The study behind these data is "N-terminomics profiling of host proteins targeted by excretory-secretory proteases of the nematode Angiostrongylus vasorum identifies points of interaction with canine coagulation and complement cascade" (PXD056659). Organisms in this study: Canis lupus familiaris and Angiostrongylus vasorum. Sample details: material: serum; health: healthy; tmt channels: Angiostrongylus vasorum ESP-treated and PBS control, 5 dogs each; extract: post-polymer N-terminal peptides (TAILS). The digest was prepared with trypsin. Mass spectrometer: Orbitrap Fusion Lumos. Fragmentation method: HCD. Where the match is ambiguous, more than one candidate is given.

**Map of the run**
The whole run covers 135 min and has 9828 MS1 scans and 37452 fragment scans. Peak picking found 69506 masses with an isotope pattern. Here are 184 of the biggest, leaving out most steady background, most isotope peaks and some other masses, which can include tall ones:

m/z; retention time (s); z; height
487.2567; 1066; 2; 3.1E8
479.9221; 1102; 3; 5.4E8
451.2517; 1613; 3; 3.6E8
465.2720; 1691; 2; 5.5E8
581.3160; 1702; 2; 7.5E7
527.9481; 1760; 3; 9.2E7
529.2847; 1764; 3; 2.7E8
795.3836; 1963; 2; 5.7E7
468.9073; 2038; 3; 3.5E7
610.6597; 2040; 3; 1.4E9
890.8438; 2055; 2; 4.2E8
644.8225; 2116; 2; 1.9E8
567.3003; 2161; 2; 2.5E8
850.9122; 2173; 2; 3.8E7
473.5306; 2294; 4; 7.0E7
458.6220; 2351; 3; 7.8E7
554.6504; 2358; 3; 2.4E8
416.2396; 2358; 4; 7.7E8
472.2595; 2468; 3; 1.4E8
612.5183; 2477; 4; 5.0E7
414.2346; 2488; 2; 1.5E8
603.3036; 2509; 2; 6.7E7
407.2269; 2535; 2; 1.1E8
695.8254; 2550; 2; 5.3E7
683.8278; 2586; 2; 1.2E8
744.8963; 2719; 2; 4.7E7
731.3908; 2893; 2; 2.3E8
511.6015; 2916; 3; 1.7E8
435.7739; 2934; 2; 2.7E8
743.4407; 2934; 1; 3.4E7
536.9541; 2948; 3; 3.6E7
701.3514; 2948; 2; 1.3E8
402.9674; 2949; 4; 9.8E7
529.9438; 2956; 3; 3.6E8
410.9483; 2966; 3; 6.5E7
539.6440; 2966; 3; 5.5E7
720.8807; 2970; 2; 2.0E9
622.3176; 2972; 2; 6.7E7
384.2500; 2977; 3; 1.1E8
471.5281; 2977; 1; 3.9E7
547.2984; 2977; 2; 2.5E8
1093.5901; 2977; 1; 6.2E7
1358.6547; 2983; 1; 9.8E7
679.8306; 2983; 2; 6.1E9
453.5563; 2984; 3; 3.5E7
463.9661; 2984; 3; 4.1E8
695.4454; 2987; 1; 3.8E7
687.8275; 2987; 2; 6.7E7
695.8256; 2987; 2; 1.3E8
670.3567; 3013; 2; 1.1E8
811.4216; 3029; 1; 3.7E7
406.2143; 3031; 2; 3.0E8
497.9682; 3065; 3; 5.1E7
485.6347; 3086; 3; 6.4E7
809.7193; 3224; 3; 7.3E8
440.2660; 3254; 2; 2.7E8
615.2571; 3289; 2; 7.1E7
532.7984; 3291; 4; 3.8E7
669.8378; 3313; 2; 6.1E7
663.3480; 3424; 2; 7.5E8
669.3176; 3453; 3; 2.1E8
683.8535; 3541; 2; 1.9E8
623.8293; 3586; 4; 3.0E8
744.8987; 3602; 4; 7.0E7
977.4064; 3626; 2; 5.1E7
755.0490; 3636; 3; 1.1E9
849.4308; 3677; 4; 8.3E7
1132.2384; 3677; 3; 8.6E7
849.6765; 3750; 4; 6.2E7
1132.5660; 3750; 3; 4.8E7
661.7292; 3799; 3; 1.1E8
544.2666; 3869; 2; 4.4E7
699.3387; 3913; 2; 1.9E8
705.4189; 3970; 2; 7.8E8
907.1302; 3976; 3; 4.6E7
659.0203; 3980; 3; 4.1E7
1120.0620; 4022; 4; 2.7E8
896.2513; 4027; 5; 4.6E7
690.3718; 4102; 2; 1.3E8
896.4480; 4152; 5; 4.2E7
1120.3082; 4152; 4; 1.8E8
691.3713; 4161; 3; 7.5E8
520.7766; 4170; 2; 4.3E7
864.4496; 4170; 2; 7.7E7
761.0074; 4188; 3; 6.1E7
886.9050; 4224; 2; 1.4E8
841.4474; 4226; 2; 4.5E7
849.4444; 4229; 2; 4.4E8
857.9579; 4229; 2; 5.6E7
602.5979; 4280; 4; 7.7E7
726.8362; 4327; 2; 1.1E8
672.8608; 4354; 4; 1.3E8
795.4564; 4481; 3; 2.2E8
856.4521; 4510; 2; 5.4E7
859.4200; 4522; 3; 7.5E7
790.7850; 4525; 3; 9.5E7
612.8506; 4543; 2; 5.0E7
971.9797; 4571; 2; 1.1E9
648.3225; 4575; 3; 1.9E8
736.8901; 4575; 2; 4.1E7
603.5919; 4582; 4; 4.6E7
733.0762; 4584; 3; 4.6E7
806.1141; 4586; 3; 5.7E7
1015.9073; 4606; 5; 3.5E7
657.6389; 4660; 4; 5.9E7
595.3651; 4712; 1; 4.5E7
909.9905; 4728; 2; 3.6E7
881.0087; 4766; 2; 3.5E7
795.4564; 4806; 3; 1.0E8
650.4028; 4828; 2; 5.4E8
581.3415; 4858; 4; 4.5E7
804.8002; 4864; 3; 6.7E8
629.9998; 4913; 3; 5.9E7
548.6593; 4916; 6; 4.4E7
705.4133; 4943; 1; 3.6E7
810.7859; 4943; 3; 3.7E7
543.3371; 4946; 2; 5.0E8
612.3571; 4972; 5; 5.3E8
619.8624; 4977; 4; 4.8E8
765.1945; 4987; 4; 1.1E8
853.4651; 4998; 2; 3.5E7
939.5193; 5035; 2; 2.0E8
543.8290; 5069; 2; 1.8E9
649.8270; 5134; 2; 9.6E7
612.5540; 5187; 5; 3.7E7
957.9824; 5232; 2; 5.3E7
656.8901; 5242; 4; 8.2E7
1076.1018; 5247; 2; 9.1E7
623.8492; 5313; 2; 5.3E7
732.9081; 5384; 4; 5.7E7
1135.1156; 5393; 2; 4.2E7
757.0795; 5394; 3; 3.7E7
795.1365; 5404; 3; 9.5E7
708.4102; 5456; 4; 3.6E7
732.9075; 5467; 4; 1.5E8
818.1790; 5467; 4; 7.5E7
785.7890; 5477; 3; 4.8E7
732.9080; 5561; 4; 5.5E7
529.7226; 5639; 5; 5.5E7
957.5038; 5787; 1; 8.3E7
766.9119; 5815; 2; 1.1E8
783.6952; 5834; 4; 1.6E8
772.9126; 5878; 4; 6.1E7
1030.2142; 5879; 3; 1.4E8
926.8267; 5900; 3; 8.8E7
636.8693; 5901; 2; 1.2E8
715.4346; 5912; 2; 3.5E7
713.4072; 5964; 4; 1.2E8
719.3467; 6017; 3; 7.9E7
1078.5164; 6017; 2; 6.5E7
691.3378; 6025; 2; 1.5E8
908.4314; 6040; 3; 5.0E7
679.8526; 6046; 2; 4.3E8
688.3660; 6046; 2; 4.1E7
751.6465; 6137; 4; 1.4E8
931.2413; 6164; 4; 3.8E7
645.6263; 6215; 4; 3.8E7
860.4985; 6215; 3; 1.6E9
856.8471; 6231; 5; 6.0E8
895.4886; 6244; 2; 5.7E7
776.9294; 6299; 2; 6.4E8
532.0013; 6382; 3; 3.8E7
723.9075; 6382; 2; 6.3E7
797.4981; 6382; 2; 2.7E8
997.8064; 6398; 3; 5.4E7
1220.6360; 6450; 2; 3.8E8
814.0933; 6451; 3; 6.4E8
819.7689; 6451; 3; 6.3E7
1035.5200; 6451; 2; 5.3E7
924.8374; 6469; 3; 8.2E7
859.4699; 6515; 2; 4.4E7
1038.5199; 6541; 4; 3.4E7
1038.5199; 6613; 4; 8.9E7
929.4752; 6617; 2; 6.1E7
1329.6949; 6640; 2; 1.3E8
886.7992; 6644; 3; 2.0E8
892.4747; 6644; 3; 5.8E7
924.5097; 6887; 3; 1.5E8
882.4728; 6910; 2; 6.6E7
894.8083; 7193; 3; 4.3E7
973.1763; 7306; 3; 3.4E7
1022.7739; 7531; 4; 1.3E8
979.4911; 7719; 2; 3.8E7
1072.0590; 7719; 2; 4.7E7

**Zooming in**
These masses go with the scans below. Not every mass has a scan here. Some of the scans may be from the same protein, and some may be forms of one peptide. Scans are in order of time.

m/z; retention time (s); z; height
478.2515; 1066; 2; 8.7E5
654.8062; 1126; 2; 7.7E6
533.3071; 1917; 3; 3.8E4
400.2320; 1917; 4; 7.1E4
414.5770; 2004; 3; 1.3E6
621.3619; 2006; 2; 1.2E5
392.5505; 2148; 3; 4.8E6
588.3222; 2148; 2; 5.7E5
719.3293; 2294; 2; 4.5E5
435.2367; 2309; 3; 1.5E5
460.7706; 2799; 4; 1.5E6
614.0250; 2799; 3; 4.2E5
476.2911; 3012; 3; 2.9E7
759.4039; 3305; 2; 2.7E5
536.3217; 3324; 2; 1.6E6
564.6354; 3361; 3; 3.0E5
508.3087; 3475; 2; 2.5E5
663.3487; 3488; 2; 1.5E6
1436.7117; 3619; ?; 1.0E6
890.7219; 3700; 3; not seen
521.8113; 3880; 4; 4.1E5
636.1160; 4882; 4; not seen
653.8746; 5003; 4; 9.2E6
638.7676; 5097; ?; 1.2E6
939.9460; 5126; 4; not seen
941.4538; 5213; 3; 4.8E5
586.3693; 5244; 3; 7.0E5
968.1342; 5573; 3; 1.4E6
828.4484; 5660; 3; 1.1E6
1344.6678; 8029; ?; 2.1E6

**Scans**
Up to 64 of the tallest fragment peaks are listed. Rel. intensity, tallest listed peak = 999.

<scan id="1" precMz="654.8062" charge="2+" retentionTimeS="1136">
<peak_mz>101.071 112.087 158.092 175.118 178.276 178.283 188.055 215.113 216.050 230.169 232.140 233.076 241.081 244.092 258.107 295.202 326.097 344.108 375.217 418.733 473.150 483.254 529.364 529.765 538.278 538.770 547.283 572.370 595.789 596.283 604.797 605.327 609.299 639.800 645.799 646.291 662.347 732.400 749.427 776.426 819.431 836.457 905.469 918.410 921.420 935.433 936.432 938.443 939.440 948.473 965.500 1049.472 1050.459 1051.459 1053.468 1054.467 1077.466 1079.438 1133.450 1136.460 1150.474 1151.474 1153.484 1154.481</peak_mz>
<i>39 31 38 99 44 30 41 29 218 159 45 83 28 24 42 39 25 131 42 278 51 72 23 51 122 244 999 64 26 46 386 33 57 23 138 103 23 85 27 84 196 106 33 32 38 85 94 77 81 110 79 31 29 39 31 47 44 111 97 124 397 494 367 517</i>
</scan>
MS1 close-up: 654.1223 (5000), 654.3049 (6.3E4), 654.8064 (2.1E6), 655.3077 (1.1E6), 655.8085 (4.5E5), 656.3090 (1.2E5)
Ranked matches: not identified

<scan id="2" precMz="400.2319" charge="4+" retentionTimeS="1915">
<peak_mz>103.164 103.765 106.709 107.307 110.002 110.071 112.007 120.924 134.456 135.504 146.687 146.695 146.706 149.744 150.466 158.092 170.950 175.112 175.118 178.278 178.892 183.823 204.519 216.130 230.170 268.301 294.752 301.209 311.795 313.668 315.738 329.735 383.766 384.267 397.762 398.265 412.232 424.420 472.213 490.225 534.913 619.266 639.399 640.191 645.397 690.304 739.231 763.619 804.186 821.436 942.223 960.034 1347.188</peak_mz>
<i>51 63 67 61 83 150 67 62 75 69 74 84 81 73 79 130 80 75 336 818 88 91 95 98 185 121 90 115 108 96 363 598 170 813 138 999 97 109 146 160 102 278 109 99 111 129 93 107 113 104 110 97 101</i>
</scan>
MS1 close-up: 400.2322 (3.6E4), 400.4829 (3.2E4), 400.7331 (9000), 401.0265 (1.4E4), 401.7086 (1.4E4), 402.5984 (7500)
Ranked matches:
1. [+229.1629]-AK[+229.1629]HIAEEADR	99%
Ions assigned:
ion	m/z
b(3)^2	398.265
b(2)^2	329.735
y(1)	175.118
y(5)	619.266
intact tag	230.170
y(4)	490.225
immonium H	110.071
y(4)-H2O	472.213
y(1)-NH3	158.092
y(6)	690.304
b(1)	301.209

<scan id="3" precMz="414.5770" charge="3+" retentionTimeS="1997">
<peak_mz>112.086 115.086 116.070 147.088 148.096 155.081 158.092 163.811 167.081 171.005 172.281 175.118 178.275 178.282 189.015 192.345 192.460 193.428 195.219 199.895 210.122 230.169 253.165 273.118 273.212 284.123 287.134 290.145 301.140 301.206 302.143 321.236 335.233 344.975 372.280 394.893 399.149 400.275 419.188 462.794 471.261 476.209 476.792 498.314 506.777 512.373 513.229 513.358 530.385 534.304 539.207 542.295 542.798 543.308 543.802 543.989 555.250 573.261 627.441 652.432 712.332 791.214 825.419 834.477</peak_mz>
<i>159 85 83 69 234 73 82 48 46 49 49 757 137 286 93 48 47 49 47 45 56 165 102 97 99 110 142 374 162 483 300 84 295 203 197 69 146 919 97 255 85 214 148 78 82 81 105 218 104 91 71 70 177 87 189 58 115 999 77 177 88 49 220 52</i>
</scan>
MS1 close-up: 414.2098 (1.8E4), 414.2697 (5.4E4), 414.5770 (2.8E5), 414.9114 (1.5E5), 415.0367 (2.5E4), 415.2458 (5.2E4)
Ranked matches:
1. [+229.1629]-AVIRPGEDR	99%
Ions assigned:
ion	m/z
y(5)	573.261
b(2)	400.275
y(1)	175.118
b(1)	301.206
y(2)	290.145
b(4)^2	335.233
y(7)-NH3	825.419
b(3)	513.358
y(4)	476.209
a(2)	372.280
b(4)-NH3	652.432
intact tag	230.169
immonium R-NH3	112.086
b(7)^2	476.792
int. PGED	399.149
y(5)^2	287.134
y(5)-H2O	555.250
int. PGE	284.123
a(1)	273.212
y(2)-NH3	273.118
y(3)	419.188
b(8)^2	534.304
y(6)-NH3	712.332
y(8)^2	471.261
y(1)-NH3	158.092
int. PG	155.081

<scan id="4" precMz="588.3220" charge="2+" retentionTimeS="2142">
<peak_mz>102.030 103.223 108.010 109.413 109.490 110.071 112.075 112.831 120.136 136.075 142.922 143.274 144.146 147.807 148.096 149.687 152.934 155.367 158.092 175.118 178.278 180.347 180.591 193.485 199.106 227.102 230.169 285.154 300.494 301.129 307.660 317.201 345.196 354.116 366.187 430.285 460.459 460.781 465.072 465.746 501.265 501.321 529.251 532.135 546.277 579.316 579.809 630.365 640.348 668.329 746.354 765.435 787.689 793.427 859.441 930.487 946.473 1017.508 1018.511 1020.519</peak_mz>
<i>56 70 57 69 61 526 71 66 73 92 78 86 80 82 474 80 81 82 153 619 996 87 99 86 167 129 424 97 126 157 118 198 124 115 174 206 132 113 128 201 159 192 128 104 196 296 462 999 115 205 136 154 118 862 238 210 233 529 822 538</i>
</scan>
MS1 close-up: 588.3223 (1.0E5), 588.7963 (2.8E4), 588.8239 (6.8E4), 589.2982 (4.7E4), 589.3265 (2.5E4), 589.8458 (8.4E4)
Ranked matches:
1. [+229.1629]-SLAEYHAR	99%
Ions assigned:
ion	m/z
b(4)	630.365
b(5)	793.427
y(1)	175.118
immonium H	110.071
precursor-NH3^2	579.809
intact tag	230.169
precursor-H2O^2	579.316
y(7)	859.441
b(6)	930.487
b(2)	430.285
b(6)^2	465.746
b(1)	317.201
y(4)	546.277
b(3)	501.321
y(3)-NH3	366.187
b(7)^2	501.265
int. YH	301.129
a(5)	765.435
y(1)-NH3	158.092
y(6)	746.354
y(4)-NH3	529.251
immonium Y	136.075

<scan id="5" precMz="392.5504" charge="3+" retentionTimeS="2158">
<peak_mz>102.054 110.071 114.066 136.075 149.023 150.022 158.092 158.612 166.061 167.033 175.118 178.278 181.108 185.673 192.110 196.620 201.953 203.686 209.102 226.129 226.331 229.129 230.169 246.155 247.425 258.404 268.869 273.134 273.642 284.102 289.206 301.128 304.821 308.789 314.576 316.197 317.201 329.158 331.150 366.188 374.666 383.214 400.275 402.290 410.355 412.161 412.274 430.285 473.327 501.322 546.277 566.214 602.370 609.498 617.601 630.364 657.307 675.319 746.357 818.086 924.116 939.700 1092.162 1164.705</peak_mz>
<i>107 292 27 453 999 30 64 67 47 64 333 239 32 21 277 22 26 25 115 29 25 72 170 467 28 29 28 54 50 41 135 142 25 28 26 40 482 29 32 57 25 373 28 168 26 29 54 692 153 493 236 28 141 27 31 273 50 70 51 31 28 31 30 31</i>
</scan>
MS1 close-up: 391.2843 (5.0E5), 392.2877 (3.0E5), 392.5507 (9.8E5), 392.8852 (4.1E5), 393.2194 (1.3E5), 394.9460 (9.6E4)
The same neutral mass as scan 4, at another charge and at about the same time. Shared peaks include scan 4's b(1), b(2), b(3), b(4), y(1), y(4) and y(6).
Ranked matches:
1. [+229.1629]-SLAEYHAR	99%
Ions assigned:
ion	m/z
b(2)	430.285
b(3)	501.322
b(1)	317.201
y(2)	246.155
immonium Y	136.075
y(3)	383.214
y(1)	175.118
immonium H	110.071
y(3)^2	192.110
b(4)	630.364
y(4)	546.277
intact tag	230.169
a(2)	402.290
a(3)	473.327
int. YH	301.128
a(4)	602.370
a(1)	289.206
int. HA	209.102
immonium E	102.054
y(2)-NH3	229.129
y(5)	675.319
y(1)-NH3	158.092
y(3)-NH3	366.188
b(2)-H2O	412.274
int. YH-CO	273.134
y(6)	746.357
y(5)-H2O	657.307
y(4)^2	273.642
int. HA-CO	181.108
y(5)-H2O^2	329.158

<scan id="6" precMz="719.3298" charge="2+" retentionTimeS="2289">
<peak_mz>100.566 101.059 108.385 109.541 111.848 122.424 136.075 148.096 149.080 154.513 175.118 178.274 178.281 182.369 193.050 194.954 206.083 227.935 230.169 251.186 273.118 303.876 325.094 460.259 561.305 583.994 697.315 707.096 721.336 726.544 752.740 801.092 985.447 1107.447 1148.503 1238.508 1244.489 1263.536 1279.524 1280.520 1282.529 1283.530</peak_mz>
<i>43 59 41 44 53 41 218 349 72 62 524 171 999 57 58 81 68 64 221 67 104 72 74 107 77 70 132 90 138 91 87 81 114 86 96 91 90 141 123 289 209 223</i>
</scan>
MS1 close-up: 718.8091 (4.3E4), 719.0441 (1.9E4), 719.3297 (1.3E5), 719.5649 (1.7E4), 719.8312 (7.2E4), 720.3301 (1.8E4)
Ranked matches:
1. [+229.1629]-TETC[+57.0215]YTYDR	99%
Ions assigned:
ion	m/z
y(1)	175.118
intact tag	230.169
immonium Y	136.075
b(8)	1263.536
b(4)	721.336
b(6)	985.447
b(2)	460.259
y(2)-NH3	273.118
b(7)	1148.503
y(8)	1107.447
b(3)	561.305

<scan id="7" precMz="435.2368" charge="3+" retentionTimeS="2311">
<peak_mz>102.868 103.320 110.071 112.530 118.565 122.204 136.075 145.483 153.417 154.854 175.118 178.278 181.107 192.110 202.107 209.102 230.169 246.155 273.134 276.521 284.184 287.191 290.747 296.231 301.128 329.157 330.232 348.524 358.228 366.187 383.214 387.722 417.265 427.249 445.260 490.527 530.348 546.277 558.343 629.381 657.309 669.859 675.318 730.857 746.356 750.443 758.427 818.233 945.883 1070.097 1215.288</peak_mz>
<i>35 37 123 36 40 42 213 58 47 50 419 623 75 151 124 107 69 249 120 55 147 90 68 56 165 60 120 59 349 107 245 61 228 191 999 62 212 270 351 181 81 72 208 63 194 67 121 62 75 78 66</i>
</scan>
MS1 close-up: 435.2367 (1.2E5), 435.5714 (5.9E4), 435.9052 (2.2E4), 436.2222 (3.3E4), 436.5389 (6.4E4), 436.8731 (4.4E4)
Compared with scan 4, the neutral mass is about 128.06 Da heavier. Shared peaks include scan 4's y(1), y(4) and y(6). Shifted by that mass: scan 4's b(1) to 445.260 (b(3) here), b(2) to 558.343 (b(4) here), b(3) to 629.381 (b(5) here), b(4) to 758.427 (b(6) here).
Ranked matches:
1. [+229.1629]-GASLAEYHAR	99%
Ions assigned:
ion	m/z
b(3)	445.260
y(1)	175.118
b(4)	558.343
b(2)	358.228
y(4)	546.277
y(2)	246.155
y(3)	383.214
a(3)	417.265
immonium Y	136.075
a(4)	530.348
y(5)	675.318
y(6)	746.356
b(3)-H2O	427.249
b(5)	629.381
int. YH	301.128
y(3)^2	192.110
immonium H	110.071
b(6)	758.427
int. YH-CO	273.134
a(2)	330.232
int. HA	209.102
y(3)-NH3	366.187
b(1)	287.191
y(5)-H2O	657.309
int. HA-CO	181.107
intact tag	230.169
y(5)-H2O^2	329.157

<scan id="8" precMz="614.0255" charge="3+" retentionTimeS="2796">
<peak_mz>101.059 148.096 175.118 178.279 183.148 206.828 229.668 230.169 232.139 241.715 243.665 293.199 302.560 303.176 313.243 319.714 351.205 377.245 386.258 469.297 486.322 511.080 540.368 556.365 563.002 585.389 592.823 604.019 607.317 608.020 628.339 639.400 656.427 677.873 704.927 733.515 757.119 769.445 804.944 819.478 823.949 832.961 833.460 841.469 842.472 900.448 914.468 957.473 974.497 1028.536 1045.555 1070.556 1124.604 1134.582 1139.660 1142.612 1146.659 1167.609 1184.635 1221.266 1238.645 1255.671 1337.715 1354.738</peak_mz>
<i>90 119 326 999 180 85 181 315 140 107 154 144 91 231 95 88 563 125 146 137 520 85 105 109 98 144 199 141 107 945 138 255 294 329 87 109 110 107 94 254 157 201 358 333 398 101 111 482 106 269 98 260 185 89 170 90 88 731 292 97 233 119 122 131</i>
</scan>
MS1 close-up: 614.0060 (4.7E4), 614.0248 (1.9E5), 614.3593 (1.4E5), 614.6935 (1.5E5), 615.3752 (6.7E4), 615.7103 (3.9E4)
Ranked matches:
1. QK[+229.1629]VAPLGSELREGAR	98%
Ions assigned:
ion	m/z
precursor-H2O^3	608.020
y(11)-NH3	1167.609
y(6)^2	351.205
b(2)	486.322
y(9)-NH3	957.473
y(13)^2	677.873
y(1)	175.118
intact tag	230.169
b(4)	656.427
y(11)	1184.635
y(10)-NH3	1070.556
b(4)-NH3	639.400
y(12)-NH3	1238.645
y(3)	303.176
y(11)^2	592.823
b(9)	1139.660
b(2)^2	243.665
b(3)^2	293.199
b(3)	585.389
y(12)^2	628.339
b(2)-NH3	469.297
y(13)	1354.738
b(5)^2	377.245
y(13)-NH3	1337.715
y(12)	1255.671
b(12)^2	769.445
y(9)	974.497
y(8)-NH3	900.448
b(4)-H2O^2	319.714
b(11)^2	704.927

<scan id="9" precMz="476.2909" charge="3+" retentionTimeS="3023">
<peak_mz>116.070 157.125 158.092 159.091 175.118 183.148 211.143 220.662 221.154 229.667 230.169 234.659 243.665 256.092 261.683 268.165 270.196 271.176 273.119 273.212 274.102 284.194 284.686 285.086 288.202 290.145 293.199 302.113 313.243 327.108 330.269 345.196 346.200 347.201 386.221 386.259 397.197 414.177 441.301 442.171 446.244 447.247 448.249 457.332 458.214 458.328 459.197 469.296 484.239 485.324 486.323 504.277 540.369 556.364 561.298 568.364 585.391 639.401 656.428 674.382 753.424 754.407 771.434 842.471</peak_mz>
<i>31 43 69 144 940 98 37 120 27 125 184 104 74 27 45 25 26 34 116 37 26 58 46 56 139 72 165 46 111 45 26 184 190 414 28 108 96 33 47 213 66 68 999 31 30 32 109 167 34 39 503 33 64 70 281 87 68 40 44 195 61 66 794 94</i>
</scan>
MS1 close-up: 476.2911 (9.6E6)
Compared with scan 8, this peptide measures about 413.20 Da lighter. The peaks in common include scan 8's b(2), b(2)^2, b(3), b(3)^2, b(4) and y(1). Moved by the same mass, divided by the ion's charge: that scan's y(9) to 561.298 (y(5) here), y(11) to 771.434 (y(7) here), y(11)^2 to 386.221 (y(7)^2 here), y(12) to 842.471 (y(8) here).
Ranked matches:
1. QK[+229.1629]VAPLGSELR	99%
Ions assigned:
ion	m/z
y(1)	175.118
y(7)	771.434
b(2)	486.323
y(5)	561.298
y(6)	674.382
intact tag	230.169
b(2)-NH3	469.296
b(3)^2	293.199
y(2)	288.202
b(2)-H2O^2	234.659
int. PL-CO	183.148
y(8)	842.471
b(3)-NH3	568.364
b(2)^2	243.665
y(1)-NH3	158.092
b(3)	585.391
y(7)-NH3	754.407
y(7)-H2O	753.424
b(3)-H2O^2	284.194
b(3)-NH3^2	284.686
b(4)	656.428
b(4)-NH3	639.401
int. PL	211.143
int. PLGSE	484.239
y(2)-NH3	271.176
y(4)	504.277
a(2)	458.328
int. K[+229.1629]V	457.332
y(7)^2	386.221
int. GSE-H2O	256.092
int. GSE	274.102
int. VAP	268.165

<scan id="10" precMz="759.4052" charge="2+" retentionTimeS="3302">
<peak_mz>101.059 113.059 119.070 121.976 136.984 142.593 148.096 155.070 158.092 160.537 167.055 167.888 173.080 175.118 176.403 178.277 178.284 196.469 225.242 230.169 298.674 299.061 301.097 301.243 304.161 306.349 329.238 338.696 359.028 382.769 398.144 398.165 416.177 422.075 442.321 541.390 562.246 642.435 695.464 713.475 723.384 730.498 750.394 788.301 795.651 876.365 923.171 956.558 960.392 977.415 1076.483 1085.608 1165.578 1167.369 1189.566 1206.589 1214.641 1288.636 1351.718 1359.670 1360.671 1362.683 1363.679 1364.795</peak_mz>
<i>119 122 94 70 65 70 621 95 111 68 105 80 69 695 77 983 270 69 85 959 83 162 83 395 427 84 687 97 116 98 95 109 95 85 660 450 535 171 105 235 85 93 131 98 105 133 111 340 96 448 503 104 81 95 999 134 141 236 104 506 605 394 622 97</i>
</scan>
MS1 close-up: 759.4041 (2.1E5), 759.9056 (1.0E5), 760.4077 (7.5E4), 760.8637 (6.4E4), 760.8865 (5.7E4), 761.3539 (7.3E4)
Ranked matches:
1. [+229.1629]-VLVTAQDEEER	99%
Ions assigned:
ion	m/z
y(10)	1189.566
intact tag	230.169
y(1)	175.118
b(1)	329.238
b(2)	442.321
y(4)	562.246
y(9)	1076.483
b(3)	541.390
y(8)	977.415
y(2)	304.161
a(1)	301.243
b(7)	956.558
b(5)	713.475
b(4)	642.435
b(9)	1214.641
y(7)	876.365
precursor-H2O^2	750.394
y(1)-NH3	158.092
b(5)-H2O	695.464
b(8)	1085.608
y(6)-NH3	788.301
y(8)-NH3	960.392
y(3)-NH3	416.177

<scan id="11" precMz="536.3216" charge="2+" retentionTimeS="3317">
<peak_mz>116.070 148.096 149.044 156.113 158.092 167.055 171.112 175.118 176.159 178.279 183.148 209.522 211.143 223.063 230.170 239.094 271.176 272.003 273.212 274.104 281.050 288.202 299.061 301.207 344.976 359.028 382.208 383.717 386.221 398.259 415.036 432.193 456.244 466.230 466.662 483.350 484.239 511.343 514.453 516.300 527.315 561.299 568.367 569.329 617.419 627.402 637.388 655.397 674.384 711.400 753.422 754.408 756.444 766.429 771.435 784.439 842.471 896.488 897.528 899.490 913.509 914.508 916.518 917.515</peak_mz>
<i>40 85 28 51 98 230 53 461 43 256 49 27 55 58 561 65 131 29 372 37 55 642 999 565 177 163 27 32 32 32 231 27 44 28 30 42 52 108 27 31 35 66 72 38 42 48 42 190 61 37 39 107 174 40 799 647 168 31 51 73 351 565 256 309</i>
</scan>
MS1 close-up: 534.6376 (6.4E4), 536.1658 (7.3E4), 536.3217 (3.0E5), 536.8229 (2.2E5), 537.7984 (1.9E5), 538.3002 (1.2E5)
Compared with scan 9, the neutral mass is about 355.22 Da lighter. The peaks in common include that scan's y(1), y(2), y(5), y(6), y(7) and y(7)^2. Shifted by that mass: scan 9's b(4) to 301.207 (b(1) here).
Ranked matches:
1. [+229.1629]-APLGSELR	99%
Ions assigned:
ion	m/z
y(7)	771.435
b(6)	784.439
y(2)	288.202
b(1)	301.207
intact tag	230.170
y(1)	175.118
a(1)	273.212
b(5)	655.397
a(6)	756.444
y(2)-NH3	271.176
b(3)	511.343
y(7)-NH3	754.408
y(1)-NH3	158.092
b(4)	568.367
y(5)	561.299
y(6)	674.384
int. PL	211.143
int. LG	171.112
int. PLGSE	484.239
b(7)	897.528
int. PL-CO	183.148
a(5)	627.402
a(3)	483.350
b(5)-H2O	637.388
b(6)-H2O	766.429
y(7)-H2O	753.422
int. GSE	274.104
precursor-H2O^2	527.315
b(2)	398.259
y(7)^2	386.221

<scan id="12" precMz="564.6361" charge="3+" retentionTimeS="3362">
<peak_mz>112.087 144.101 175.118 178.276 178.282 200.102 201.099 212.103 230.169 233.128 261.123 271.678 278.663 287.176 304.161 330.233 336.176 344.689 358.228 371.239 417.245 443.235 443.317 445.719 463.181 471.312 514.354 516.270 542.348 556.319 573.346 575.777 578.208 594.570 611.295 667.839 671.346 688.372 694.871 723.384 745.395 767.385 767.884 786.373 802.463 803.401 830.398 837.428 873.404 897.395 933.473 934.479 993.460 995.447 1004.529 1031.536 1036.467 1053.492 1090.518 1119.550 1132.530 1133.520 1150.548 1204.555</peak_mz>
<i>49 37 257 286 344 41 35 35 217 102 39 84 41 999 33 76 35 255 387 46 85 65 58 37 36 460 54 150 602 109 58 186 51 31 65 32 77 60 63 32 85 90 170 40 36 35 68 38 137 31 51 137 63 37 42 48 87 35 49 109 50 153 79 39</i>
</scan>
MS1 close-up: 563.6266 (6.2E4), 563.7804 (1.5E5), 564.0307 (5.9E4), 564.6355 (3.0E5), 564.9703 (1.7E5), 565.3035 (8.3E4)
Ranked matches:
1. [+229.1629]-QLAPYSDDLRER	99%
Ions assigned:
ion	m/z
y(4)^2	287.176
b(3)	542.348
b(2)	471.312
b(1)	358.228
y(1)	175.118
y(5)^2	344.689
intact tag	230.169
y(9)^2	575.777
y(9)-NH3	1133.520
y(7)-NH3	873.404
b(8)	1119.550
y(4)-NH3	556.319
int. PY-CO	233.128
y(8)-NH3	1036.467
y(9)	1150.548
y(5)-NH3	671.346
a(1)	330.233
y(10)^2	611.295
y(3)-NH3	443.235
b(10)^2	694.871
y(5)	688.372
y(4)	573.346
a(2)	443.317
a(3)	514.354
int. PYSDD	578.208
y(9)-H2O	1132.530
immonium R-NH3	112.087
b(7)	1004.529
y(4)-NH3^2	278.663
y(6)-NH3	786.373
int. PY	261.123
y(10)-NH3	1204.555
y(7)^2	445.719
int. PYSD	463.181
b(5)	802.463
y(5)-NH3^2	336.176
y(6)	803.401
y(8)	1053.492
y(2)	304.161
y(11)^2	667.839

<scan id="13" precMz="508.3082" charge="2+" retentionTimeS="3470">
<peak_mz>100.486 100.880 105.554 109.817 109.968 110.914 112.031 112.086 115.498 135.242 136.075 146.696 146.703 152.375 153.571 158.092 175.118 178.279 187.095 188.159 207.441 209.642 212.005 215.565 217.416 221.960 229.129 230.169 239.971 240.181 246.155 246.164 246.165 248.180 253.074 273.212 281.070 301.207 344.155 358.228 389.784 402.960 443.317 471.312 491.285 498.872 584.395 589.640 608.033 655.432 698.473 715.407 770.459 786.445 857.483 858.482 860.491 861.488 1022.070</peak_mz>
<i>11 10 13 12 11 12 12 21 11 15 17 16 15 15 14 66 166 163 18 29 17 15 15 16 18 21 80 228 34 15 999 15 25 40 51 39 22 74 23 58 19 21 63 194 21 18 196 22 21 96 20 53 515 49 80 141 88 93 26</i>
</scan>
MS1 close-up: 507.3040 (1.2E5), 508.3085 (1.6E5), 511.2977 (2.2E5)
Ranked matches:
1. [+229.1629]-AGLLADAR	99%
Ions assigned:
ion	m/z
y(2)	246.155
b(6)	770.459
intact tag	230.169
b(4)	584.395
b(3)	471.312
y(1)	175.118
b(5)	655.432
y(2)-NH3	229.129
b(1)	301.207
y(1)-NH3	158.092
a(3)	443.317
b(2)	358.228
y(7)	715.407
a(1)	273.212
y(3)-NH3	344.155
immonium R-NH3	112.086

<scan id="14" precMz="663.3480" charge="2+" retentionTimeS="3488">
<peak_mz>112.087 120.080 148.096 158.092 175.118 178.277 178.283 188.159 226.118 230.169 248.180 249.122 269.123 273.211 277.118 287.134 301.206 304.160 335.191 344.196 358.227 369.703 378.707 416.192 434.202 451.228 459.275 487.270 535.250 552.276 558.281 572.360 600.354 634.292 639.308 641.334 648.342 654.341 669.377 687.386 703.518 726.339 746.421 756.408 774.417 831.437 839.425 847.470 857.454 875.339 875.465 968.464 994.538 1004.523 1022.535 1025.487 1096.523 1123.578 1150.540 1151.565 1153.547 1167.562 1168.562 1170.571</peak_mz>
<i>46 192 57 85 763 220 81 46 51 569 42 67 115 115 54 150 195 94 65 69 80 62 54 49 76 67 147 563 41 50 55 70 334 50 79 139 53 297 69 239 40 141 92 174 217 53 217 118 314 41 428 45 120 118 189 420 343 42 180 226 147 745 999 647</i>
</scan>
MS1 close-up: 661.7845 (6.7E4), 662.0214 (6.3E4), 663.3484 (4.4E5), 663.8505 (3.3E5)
Ranked matches:
1. [+229.1629]-AGEISSTFER	99%
Ions assigned:
ion	m/z
y(1)	175.118
intact tag	230.169
b(3)	487.270
b(7)	875.465
y(9)	1025.487
b(4)	600.354
b(7)-H2O	857.454
precursor-H2O^2	654.341
b(5)	687.386
b(9)	1151.565
y(7)	839.425
b(6)	774.417
b(1)	301.206
immonium F	120.080
b(8)	1022.535
b(6)-H2O	756.408
y(2)-NH3	287.134
a(3)	459.275
y(6)	726.339
a(8)	994.538
b(8)-H2O	1004.523
a(7)	847.470
a(1)	273.211
y(2)	304.160
a(6)	746.421
y(1)-NH3	158.092
b(2)	358.227
y(5)	639.308
y(3)-NH3	434.202
a(4)	572.360
b(5)-H2O	669.377
int. TF	249.122
y(3)	451.228
int. FE	277.118
y(4)	552.276
immonium R-NH3	112.087
y(8)	968.464
a(9)	1123.578
y(4)-NH3	535.250

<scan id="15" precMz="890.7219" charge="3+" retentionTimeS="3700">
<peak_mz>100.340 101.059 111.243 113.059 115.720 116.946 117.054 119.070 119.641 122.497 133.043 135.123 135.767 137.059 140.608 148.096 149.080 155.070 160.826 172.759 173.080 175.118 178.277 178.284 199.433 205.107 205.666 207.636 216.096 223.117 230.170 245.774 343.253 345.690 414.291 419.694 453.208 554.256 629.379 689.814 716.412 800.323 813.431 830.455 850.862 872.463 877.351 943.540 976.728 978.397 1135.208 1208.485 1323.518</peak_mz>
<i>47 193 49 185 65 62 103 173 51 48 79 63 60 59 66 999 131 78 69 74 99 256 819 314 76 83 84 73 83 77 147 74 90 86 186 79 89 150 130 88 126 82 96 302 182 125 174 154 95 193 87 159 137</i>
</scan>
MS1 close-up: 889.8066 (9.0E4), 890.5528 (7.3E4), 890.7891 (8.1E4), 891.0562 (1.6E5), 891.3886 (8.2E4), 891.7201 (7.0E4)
Ranked matches:
1. [+229.1629]-IASQSNLC[+57.0215]DEDTETC[+57.0215]YTYDR	99%
Ions assigned:
ion	m/z
b(6)	830.455
y(1)	175.118
y(7)	978.397
b(2)	414.291
y(6)	877.351
y(9)	1208.485
b(7)	943.540
y(4)	554.256
intact tag	230.170
y(10)	1323.518
b(4)	629.379
b(5)	716.412
b(6)-NH3	813.431
b(1)	343.253
y(3)	453.208
immonium C(cam)	133.043

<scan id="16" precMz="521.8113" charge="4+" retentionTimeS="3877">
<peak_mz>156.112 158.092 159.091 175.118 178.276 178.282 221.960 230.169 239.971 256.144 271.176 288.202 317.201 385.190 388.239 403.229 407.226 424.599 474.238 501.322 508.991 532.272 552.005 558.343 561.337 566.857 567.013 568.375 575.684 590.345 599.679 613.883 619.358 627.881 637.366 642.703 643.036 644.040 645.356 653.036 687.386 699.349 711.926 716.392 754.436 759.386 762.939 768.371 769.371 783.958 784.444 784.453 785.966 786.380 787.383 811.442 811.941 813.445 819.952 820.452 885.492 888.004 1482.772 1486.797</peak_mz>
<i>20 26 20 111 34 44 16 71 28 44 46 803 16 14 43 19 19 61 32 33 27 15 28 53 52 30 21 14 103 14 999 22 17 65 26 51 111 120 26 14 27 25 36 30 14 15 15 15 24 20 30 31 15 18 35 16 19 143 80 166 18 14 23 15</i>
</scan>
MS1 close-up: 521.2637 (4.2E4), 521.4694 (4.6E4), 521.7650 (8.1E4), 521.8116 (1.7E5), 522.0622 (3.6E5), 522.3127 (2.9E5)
Ranked matches:
1. [+229.1629]-SALGEK[+229.1629]ARPALEDLR	99%
Ions assigned:
ion	m/z
b(13)^3	599.679
y(2)	288.202
y(7)	813.445
y(1)	175.118
intact tag	230.169
b(8)-NH3^2	627.881
b(8)^3	424.599
b(4)	558.343
b(12)^3	561.337
y(2)-NH3	271.176
b(2)	388.239
b(10)-NH3^2	711.926
b(3)	501.322
y(6)	716.392
b(5)	687.386
y(5)	645.356
y(1)-NH3	158.092
y(7)^2	407.226
y(3)	403.229
b(1)	317.201
y(4)	532.272

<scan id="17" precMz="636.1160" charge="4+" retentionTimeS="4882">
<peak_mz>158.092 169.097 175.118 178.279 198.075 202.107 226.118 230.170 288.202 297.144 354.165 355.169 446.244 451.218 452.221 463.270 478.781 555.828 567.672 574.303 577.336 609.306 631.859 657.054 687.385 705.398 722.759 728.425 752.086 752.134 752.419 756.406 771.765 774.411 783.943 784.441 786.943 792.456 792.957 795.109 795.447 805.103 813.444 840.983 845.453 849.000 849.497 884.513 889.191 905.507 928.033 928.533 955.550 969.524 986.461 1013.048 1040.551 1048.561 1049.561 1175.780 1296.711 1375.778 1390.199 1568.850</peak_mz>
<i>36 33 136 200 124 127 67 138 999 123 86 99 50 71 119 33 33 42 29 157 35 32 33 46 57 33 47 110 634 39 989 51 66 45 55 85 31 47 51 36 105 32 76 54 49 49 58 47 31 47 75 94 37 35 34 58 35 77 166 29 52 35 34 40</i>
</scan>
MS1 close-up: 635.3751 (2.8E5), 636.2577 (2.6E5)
Relative to scan 16, the neutral mass is about 457.22 Da heavier. The peaks in common include that scan's y(1), y(2) and y(7). Moved by the same mass, divided by the ion's charge: scan 16's b(1) to 774.411 (b(5) here), b(2) to 845.453 (b(6) here), b(13)^3 to 752.086 (b(17)^3 here).
Ranked matches:
1. [+229.1629]-SEQLSALGEK[+229.1629]ARPALEDLR	99%
Ions assigned:
ion	m/z
y(2)	288.202
b(17)^3 13C	752.419
b(17)^3	752.086
b(3)	574.303
intact tag	230.170
y(1)	175.118
y(15)^2 13C	928.533
y(12)-NH3^2 13C	784.441
y(7)	813.444
y(15)^2	928.033
y(13)^2 13C	849.497
b(4)	687.385
y(12)-NH3^2	783.943
b(5)-H2O	756.406
y(12)^2 13C	792.957
b(2)	446.244
y(13)^2	849.000
b(6)	845.453
y(14)^2	884.513
y(12)^2	792.456
b(5)	774.411
y(1)-NH3	158.092
precursor-NH3^4	631.859
int. PA	169.097

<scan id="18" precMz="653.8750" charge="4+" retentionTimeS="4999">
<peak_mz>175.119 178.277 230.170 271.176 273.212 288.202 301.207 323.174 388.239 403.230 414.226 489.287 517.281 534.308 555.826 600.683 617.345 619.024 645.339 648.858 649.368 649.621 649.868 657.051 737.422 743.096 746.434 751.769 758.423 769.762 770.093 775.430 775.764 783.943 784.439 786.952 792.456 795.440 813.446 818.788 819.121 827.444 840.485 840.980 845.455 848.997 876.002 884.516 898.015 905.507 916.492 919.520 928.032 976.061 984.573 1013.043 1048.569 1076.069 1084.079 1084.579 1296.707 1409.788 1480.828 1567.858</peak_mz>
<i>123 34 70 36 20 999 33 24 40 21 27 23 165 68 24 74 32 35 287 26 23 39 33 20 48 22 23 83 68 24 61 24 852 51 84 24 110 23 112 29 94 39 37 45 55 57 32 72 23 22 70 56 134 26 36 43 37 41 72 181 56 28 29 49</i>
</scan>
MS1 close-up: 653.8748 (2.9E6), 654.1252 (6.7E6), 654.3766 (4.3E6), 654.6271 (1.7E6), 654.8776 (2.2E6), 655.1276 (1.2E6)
Compared with scan 17, the neutral mass is about 71.04 Da heavier. Shared peaks include scan 17's y(1), y(2), y(7), y(12)^2, y(13)^2, y(14)^2 and y(15)^2. Moved by the same mass: that scan's b(2) to 517.281 (b(3) here), b(3) to 645.339 (b(4) here), b(4) to 758.423 (b(5) here), b(5) to 845.455 (b(6) here), b(6) to 916.492 (b(7) here).
Ranked matches:
1. [+229.1629]-ASEQLSALGEK[+229.1629]ARPALEDLR	99%
Ions assigned:
ion	m/z
y(2)	288.202
b(18)^3	775.764
b(4)	645.339
b(3)	517.281
y(15)^2	928.032
y(1)	175.119
y(7)	813.446
y(12)^2	792.456
y(12)-NH3^2 13C	784.439
b(13)^3	600.683
y(14)^2	884.516
b(7)	916.492
intact tag	230.170
b(5)	758.423
y(13)^2	848.997
y(15)-NH3^2	919.520
b(6)	845.455
y(12)-NH3^2	783.943
b(17)^3	737.422
y(13)-NH3^2 13C	840.980
b(2)	388.239
precursor-NH3^4	649.621
b(6)-H2O	827.444
y(13)-NH3^2	840.485
y(2)-NH3	271.176
b(15)^2	984.573
y(15)^3	619.024
precursor-NH3^4 13C	649.868
b(1)	301.207
y(14)-NH3^2	876.002
a(4)	617.345
b(15)-NH3^2	976.061
b(11)^2	786.952
a(3)	489.287
precursor-H2O^4	649.368
y(7)-H2O	795.440
y(3)	403.230
a(1)	273.212

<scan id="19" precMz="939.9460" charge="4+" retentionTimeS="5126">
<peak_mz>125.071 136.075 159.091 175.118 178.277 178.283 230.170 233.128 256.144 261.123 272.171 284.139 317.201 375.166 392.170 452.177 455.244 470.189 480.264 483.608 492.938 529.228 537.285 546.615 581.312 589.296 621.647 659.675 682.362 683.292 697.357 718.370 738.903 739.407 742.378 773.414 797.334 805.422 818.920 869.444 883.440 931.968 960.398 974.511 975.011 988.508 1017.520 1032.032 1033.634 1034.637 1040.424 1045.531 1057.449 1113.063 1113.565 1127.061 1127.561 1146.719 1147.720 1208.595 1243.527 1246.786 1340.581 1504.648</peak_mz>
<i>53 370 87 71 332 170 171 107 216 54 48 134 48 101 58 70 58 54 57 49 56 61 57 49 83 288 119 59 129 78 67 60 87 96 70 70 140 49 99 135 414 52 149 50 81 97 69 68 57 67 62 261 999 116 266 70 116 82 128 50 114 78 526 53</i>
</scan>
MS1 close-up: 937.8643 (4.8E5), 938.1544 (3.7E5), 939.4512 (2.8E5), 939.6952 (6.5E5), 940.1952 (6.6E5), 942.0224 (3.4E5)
Ranked matches:
1. [+229.1629]-SYTHC[+57.0215]QK[+229.1629]IC[+57.0215]EPLGGYYPWPYNYQGC[+57.0215]R picked at isotope +1	99%
Ions assigned:
ion	m/z
y(8)	1057.449
y(10)	1340.581
b(10)^2	883.440
immonium Y	136.075
b(10)^3	589.296
b(14)^2	1045.531
int. PW-CO	256.144
intact tag	230.170
y(7)	960.398
y(6)	797.334
int. PW	284.139
b(7)^2	682.362
b(11)^3	621.647
b(15)^2 13C	1127.561
y(9)	1243.527
int. YP-CO	233.128
int. PYN	375.166
b(9)^2	818.920
b(12)^2	988.508
b(8)^2 13C	739.407
b(8)^2	738.903
immonium W	159.091
b(3)	581.312
y(5)	683.292
y(1)	175.118
b(15)^2	1127.061
b(14)^3	697.357
y(8)-NH3	1040.424
y(8)^2	529.228
b(4)	718.370
b(7)^3	455.244
y(3)	392.170
b(2)	480.264
b(8)^3	492.938
int. YP	261.123
b(11)^2	931.968
b(16)^2	1208.595
b(1)	317.201

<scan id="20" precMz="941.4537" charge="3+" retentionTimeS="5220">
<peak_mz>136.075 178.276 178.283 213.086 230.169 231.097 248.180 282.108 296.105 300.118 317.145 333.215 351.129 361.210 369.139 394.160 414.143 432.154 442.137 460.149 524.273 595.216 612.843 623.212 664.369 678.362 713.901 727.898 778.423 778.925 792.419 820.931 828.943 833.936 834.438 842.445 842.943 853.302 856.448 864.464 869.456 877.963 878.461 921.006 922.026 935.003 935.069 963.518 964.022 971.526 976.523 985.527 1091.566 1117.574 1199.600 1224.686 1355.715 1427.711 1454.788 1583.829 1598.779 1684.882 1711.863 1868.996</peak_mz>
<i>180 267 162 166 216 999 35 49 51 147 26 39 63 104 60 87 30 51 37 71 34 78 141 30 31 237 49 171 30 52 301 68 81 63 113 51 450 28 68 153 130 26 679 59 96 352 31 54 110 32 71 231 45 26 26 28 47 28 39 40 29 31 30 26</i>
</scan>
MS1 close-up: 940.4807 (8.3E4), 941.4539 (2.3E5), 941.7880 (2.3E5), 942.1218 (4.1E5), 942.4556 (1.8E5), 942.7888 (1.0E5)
Ranked matches:
1. [+229.1629]-MYGGQTK[+229.1629]MVETALTPDSC[+57.0215]YPD	99%
Ions assigned:
ion	m/z
y(2)	231.097
b(12)^2	878.461
b(11)^2	842.943
b(13)^2	935.003
b(10)^2	792.419
b(8)^2	678.362
b(14)^2	985.527
intact tag	230.169
immonium Y	136.075
b(9)^2	727.898
y(2)-H2O	213.086
int. PDS	300.118
b(7)^2	612.843
b(12)-H2O^2	869.456
b(11)-H2O^2 13C	834.438
b(1)	361.210
y(3)	394.160
b(14)-H2O^2	976.523
int. PDSC[+57.0215]	460.149
b(11)-H2O^2	833.936
int. PDS-H2O	282.108
b(8)	1355.715
b(16)^2	1091.566
b(10)	1583.829
a(1)	333.215
b(9)	1454.788
b(2)	524.273
b(11)	1684.882
y(5)-H2O	623.212
b(7)	1224.686
y(7)	853.302
b(13)	1868.996

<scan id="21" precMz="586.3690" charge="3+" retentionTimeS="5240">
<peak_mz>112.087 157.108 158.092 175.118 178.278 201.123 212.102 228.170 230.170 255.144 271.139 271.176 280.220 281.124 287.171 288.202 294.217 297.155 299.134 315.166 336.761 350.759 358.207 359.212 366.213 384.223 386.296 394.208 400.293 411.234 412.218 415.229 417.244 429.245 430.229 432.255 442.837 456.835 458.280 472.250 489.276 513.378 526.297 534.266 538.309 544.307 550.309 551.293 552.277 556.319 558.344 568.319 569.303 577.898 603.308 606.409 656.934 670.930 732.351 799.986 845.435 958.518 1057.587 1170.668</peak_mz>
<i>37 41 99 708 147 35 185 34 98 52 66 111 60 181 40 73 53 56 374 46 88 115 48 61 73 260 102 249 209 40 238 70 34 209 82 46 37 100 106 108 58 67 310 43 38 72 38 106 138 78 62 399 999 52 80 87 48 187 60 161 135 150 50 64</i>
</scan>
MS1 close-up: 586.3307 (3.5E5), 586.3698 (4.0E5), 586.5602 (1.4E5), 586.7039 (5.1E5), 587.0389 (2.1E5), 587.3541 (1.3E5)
Ranked matches:
1. [+229.1629]-K[+229.1629]LVILEGELER	98%
Ions assigned:
ion	m/z
y(1)	175.118
b(3)^2	400.293
b(8)^2	670.930
y(8)	958.518
y(7)	845.435
b(2)^2	350.759
b(4)^2	456.835
y(1)-NH3	158.092
intact tag	230.170
b(7)^2	606.409
y(5)	603.308
b(5)^2	513.378
y(10)	1170.668
y(6)	732.351
b(1)^2	294.217
b(6)^2	577.898
y(9)	1057.587
y(1)-H2O	157.108
immonium R-NH3	112.087
y(3)	417.244

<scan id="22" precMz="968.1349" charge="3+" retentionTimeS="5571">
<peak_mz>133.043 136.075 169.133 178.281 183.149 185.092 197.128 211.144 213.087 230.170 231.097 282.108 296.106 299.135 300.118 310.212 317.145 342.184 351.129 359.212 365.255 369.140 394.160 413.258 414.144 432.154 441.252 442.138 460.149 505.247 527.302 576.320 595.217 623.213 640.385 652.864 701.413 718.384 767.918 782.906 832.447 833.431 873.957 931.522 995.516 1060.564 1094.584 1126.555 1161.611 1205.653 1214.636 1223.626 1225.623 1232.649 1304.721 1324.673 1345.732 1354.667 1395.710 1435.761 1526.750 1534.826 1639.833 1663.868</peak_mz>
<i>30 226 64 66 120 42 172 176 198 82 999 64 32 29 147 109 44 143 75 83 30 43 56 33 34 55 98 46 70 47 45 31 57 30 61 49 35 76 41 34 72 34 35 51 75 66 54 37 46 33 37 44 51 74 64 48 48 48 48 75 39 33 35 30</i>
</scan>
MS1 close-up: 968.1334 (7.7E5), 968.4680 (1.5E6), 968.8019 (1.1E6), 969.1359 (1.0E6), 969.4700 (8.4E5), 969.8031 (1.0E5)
Compared with scan 20, this peptide measures about 80.04 Da heavier. Recurring here: that scan's y(2) and y(3). Moved by the same mass, divided by the ion's charge: that scan's b(1) to 441.252 (b(4) here), b(7) to 1304.721 (b(10) here), b(7)^2 to 652.864 (b(10)^2 here), b(8) to 1435.761 (b(11) here), b(8)^2 to 718.384 (b(11)^2 here).
Ranked matches:
1. VPIMYGGQTK[+229.1629]MVETALTPDSC[+57.0215]YPD	90%
Ions assigned:
ion	m/z
y(2)	231.097
immonium Y	136.075
y(2)-H2O	213.087
int. PI	211.144
b(2)	197.128
int. PDS	300.118
int. PIM	342.184
int. PI-CO	183.149
b(3)	310.212
b(4)	441.252
intact tag	230.170
b(11)^2	718.384
b(11)	1435.761
b(13)^2	832.447
int. PDSC[+57.0215]	460.149
a(2)	169.133
int. PDS-H2O	282.108
b(10)	1304.721
y(3)	394.160
b(10)^2	652.864
int. PIMY	505.247
b(12)^2	767.918
b(14)-H2O^2	873.957
b(12)	1534.826
a(4)	413.258
immonium C(cam)	133.043
b(13)	1663.868
y(5)-H2O	623.213

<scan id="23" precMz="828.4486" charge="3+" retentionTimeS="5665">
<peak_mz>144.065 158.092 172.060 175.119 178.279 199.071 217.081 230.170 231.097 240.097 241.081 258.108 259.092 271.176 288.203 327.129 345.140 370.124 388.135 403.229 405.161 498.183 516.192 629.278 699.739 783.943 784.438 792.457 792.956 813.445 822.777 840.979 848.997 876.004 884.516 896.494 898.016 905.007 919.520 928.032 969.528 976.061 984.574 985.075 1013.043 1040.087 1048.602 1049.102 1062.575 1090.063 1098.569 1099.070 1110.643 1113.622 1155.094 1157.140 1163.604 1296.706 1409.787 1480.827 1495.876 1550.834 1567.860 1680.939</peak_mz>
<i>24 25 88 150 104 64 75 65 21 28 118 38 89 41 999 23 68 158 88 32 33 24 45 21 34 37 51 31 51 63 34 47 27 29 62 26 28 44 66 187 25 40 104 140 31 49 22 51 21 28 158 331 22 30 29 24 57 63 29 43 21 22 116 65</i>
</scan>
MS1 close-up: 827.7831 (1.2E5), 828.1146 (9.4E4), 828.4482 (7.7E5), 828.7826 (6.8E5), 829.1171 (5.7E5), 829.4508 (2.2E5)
Ranked matches:
1. [+229.1629]-ASEQLSALGEK[+100.0160]ARPALEDLR	30%
Ions assigned:
ion	m/z
y(2)	288.203
b(18)^2 13C	1099.070
b(18)^2	1098.569
y(1)	175.119
int. SEQ	345.140
intact tag	230.170
y(7)	813.445
y(2)-NH3	271.176
precursor-NH3^3	822.777
y(3)	403.229
b(18)-NH3^2	1090.063
y(1)-NH3	158.092
int. SEQ-H2O	327.129

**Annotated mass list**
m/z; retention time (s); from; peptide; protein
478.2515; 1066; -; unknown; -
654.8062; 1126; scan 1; unknown; -
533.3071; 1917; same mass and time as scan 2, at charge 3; [+229.1629]-AK[+229.1629]HIAEEADR; TPM4
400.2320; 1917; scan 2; [+229.1629]-AK[+229.1629]HIAEEADR; TPM4
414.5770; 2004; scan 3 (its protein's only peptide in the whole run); [+229.1629]-AVIRPGEDR; Arginine esterase (P09582) (rests on one peptide)
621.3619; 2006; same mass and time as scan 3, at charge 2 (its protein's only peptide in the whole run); [+229.1629]-AVIRPGEDR; Arginine esterase (P09582) (rests on one peptide)
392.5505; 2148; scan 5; [+229.1629]-SLAEYHAR; APOA1
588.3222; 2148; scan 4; [+229.1629]-SLAEYHAR; APOA1
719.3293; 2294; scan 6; [+229.1629]-TETC[+57.0215]YTYDR; JCHAIN
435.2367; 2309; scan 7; [+229.1629]-GASLAEYHAR; APOA1
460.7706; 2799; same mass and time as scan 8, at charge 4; QK[+229.1629]VAPLGSELREGAR; APOA1
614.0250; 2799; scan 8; QK[+229.1629]VAPLGSELREGAR; APOA1
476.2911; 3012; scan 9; QK[+229.1629]VAPLGSELR; APOA1
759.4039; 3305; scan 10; [+229.1629]-VLVTAQDEEER; JCHAIN
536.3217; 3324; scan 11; [+229.1629]-APLGSELR; APOA1
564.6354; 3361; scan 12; [+229.1629]-QLAPYSDDLRER; APOA1
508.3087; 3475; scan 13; [+229.1629]-AGLLADAR; PSMA3
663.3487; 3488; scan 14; [+229.1629]-AGEISSTFER; APOC1
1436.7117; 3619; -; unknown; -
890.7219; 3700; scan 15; [+229.1629]-IASQSNLC[+57.0215]DEDTETC[+57.0215]YTYDR; JCHAIN
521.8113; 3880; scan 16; [+229.1629]-SALGEK[+229.1629]ARPALEDLR; APOA1
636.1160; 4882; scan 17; [+229.1629]-SEQLSALGEK[+229.1629]ARPALEDLR; APOA1
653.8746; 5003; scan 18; [+229.1629]-ASEQLSALGEK[+229.1629]ARPALEDLR; APOA1
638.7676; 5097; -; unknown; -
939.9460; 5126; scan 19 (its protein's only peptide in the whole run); [+229.1629]-SYTHC[+57.0215]QK[+229.1629]IC[+57.0215]EPLGGYYPWPYNYQGC[+57.0215]R picked at isotope +1; CNMD (rests on one peptide)
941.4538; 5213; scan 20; [+229.1629]-MYGGQTK[+229.1629]MVETALTPDSC[+57.0215]YPD; JCHAIN
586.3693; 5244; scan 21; [+229.1629]-K[+229.1629]LVILEGELER; TPM4
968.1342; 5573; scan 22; VPIMYGGQTK[+229.1629]MVETALTPDSC[+57.0215]YPD; JCHAIN
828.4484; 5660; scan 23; [+229.1629]-ASEQLSALGEK[+100.0160]ARPALEDLR (only a guess); APOA1, if the peptide is right
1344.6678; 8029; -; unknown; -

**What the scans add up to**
- Scans 2 and 21: 2 peptides of Ras-related protein SEC4 (TPM4, A0A8I3Q4E9, Canis lupus). These scans cover residues 115-124 and 132-142 of its 387 residues.
- Scans 4, 5, 7, 8, 9, 11, 12, 16, 17 and 18: 9 peptides of Apolipoprotein A-I (APOA1, P02648, Canis lupus). These scans cover residues 140-154, 185-196 and 209-238 of its 266 residues. Scan 23 may belong here too.
- Scans 6, 10, 15, 20 and 22: 5 peptides of Joining chain of multimeric IgA and IgM (JCHAIN, A0A8C0Q3V1, Canis lupus). These scans cover residues 19-29, 109-128 and 136-159 of its 159 residues.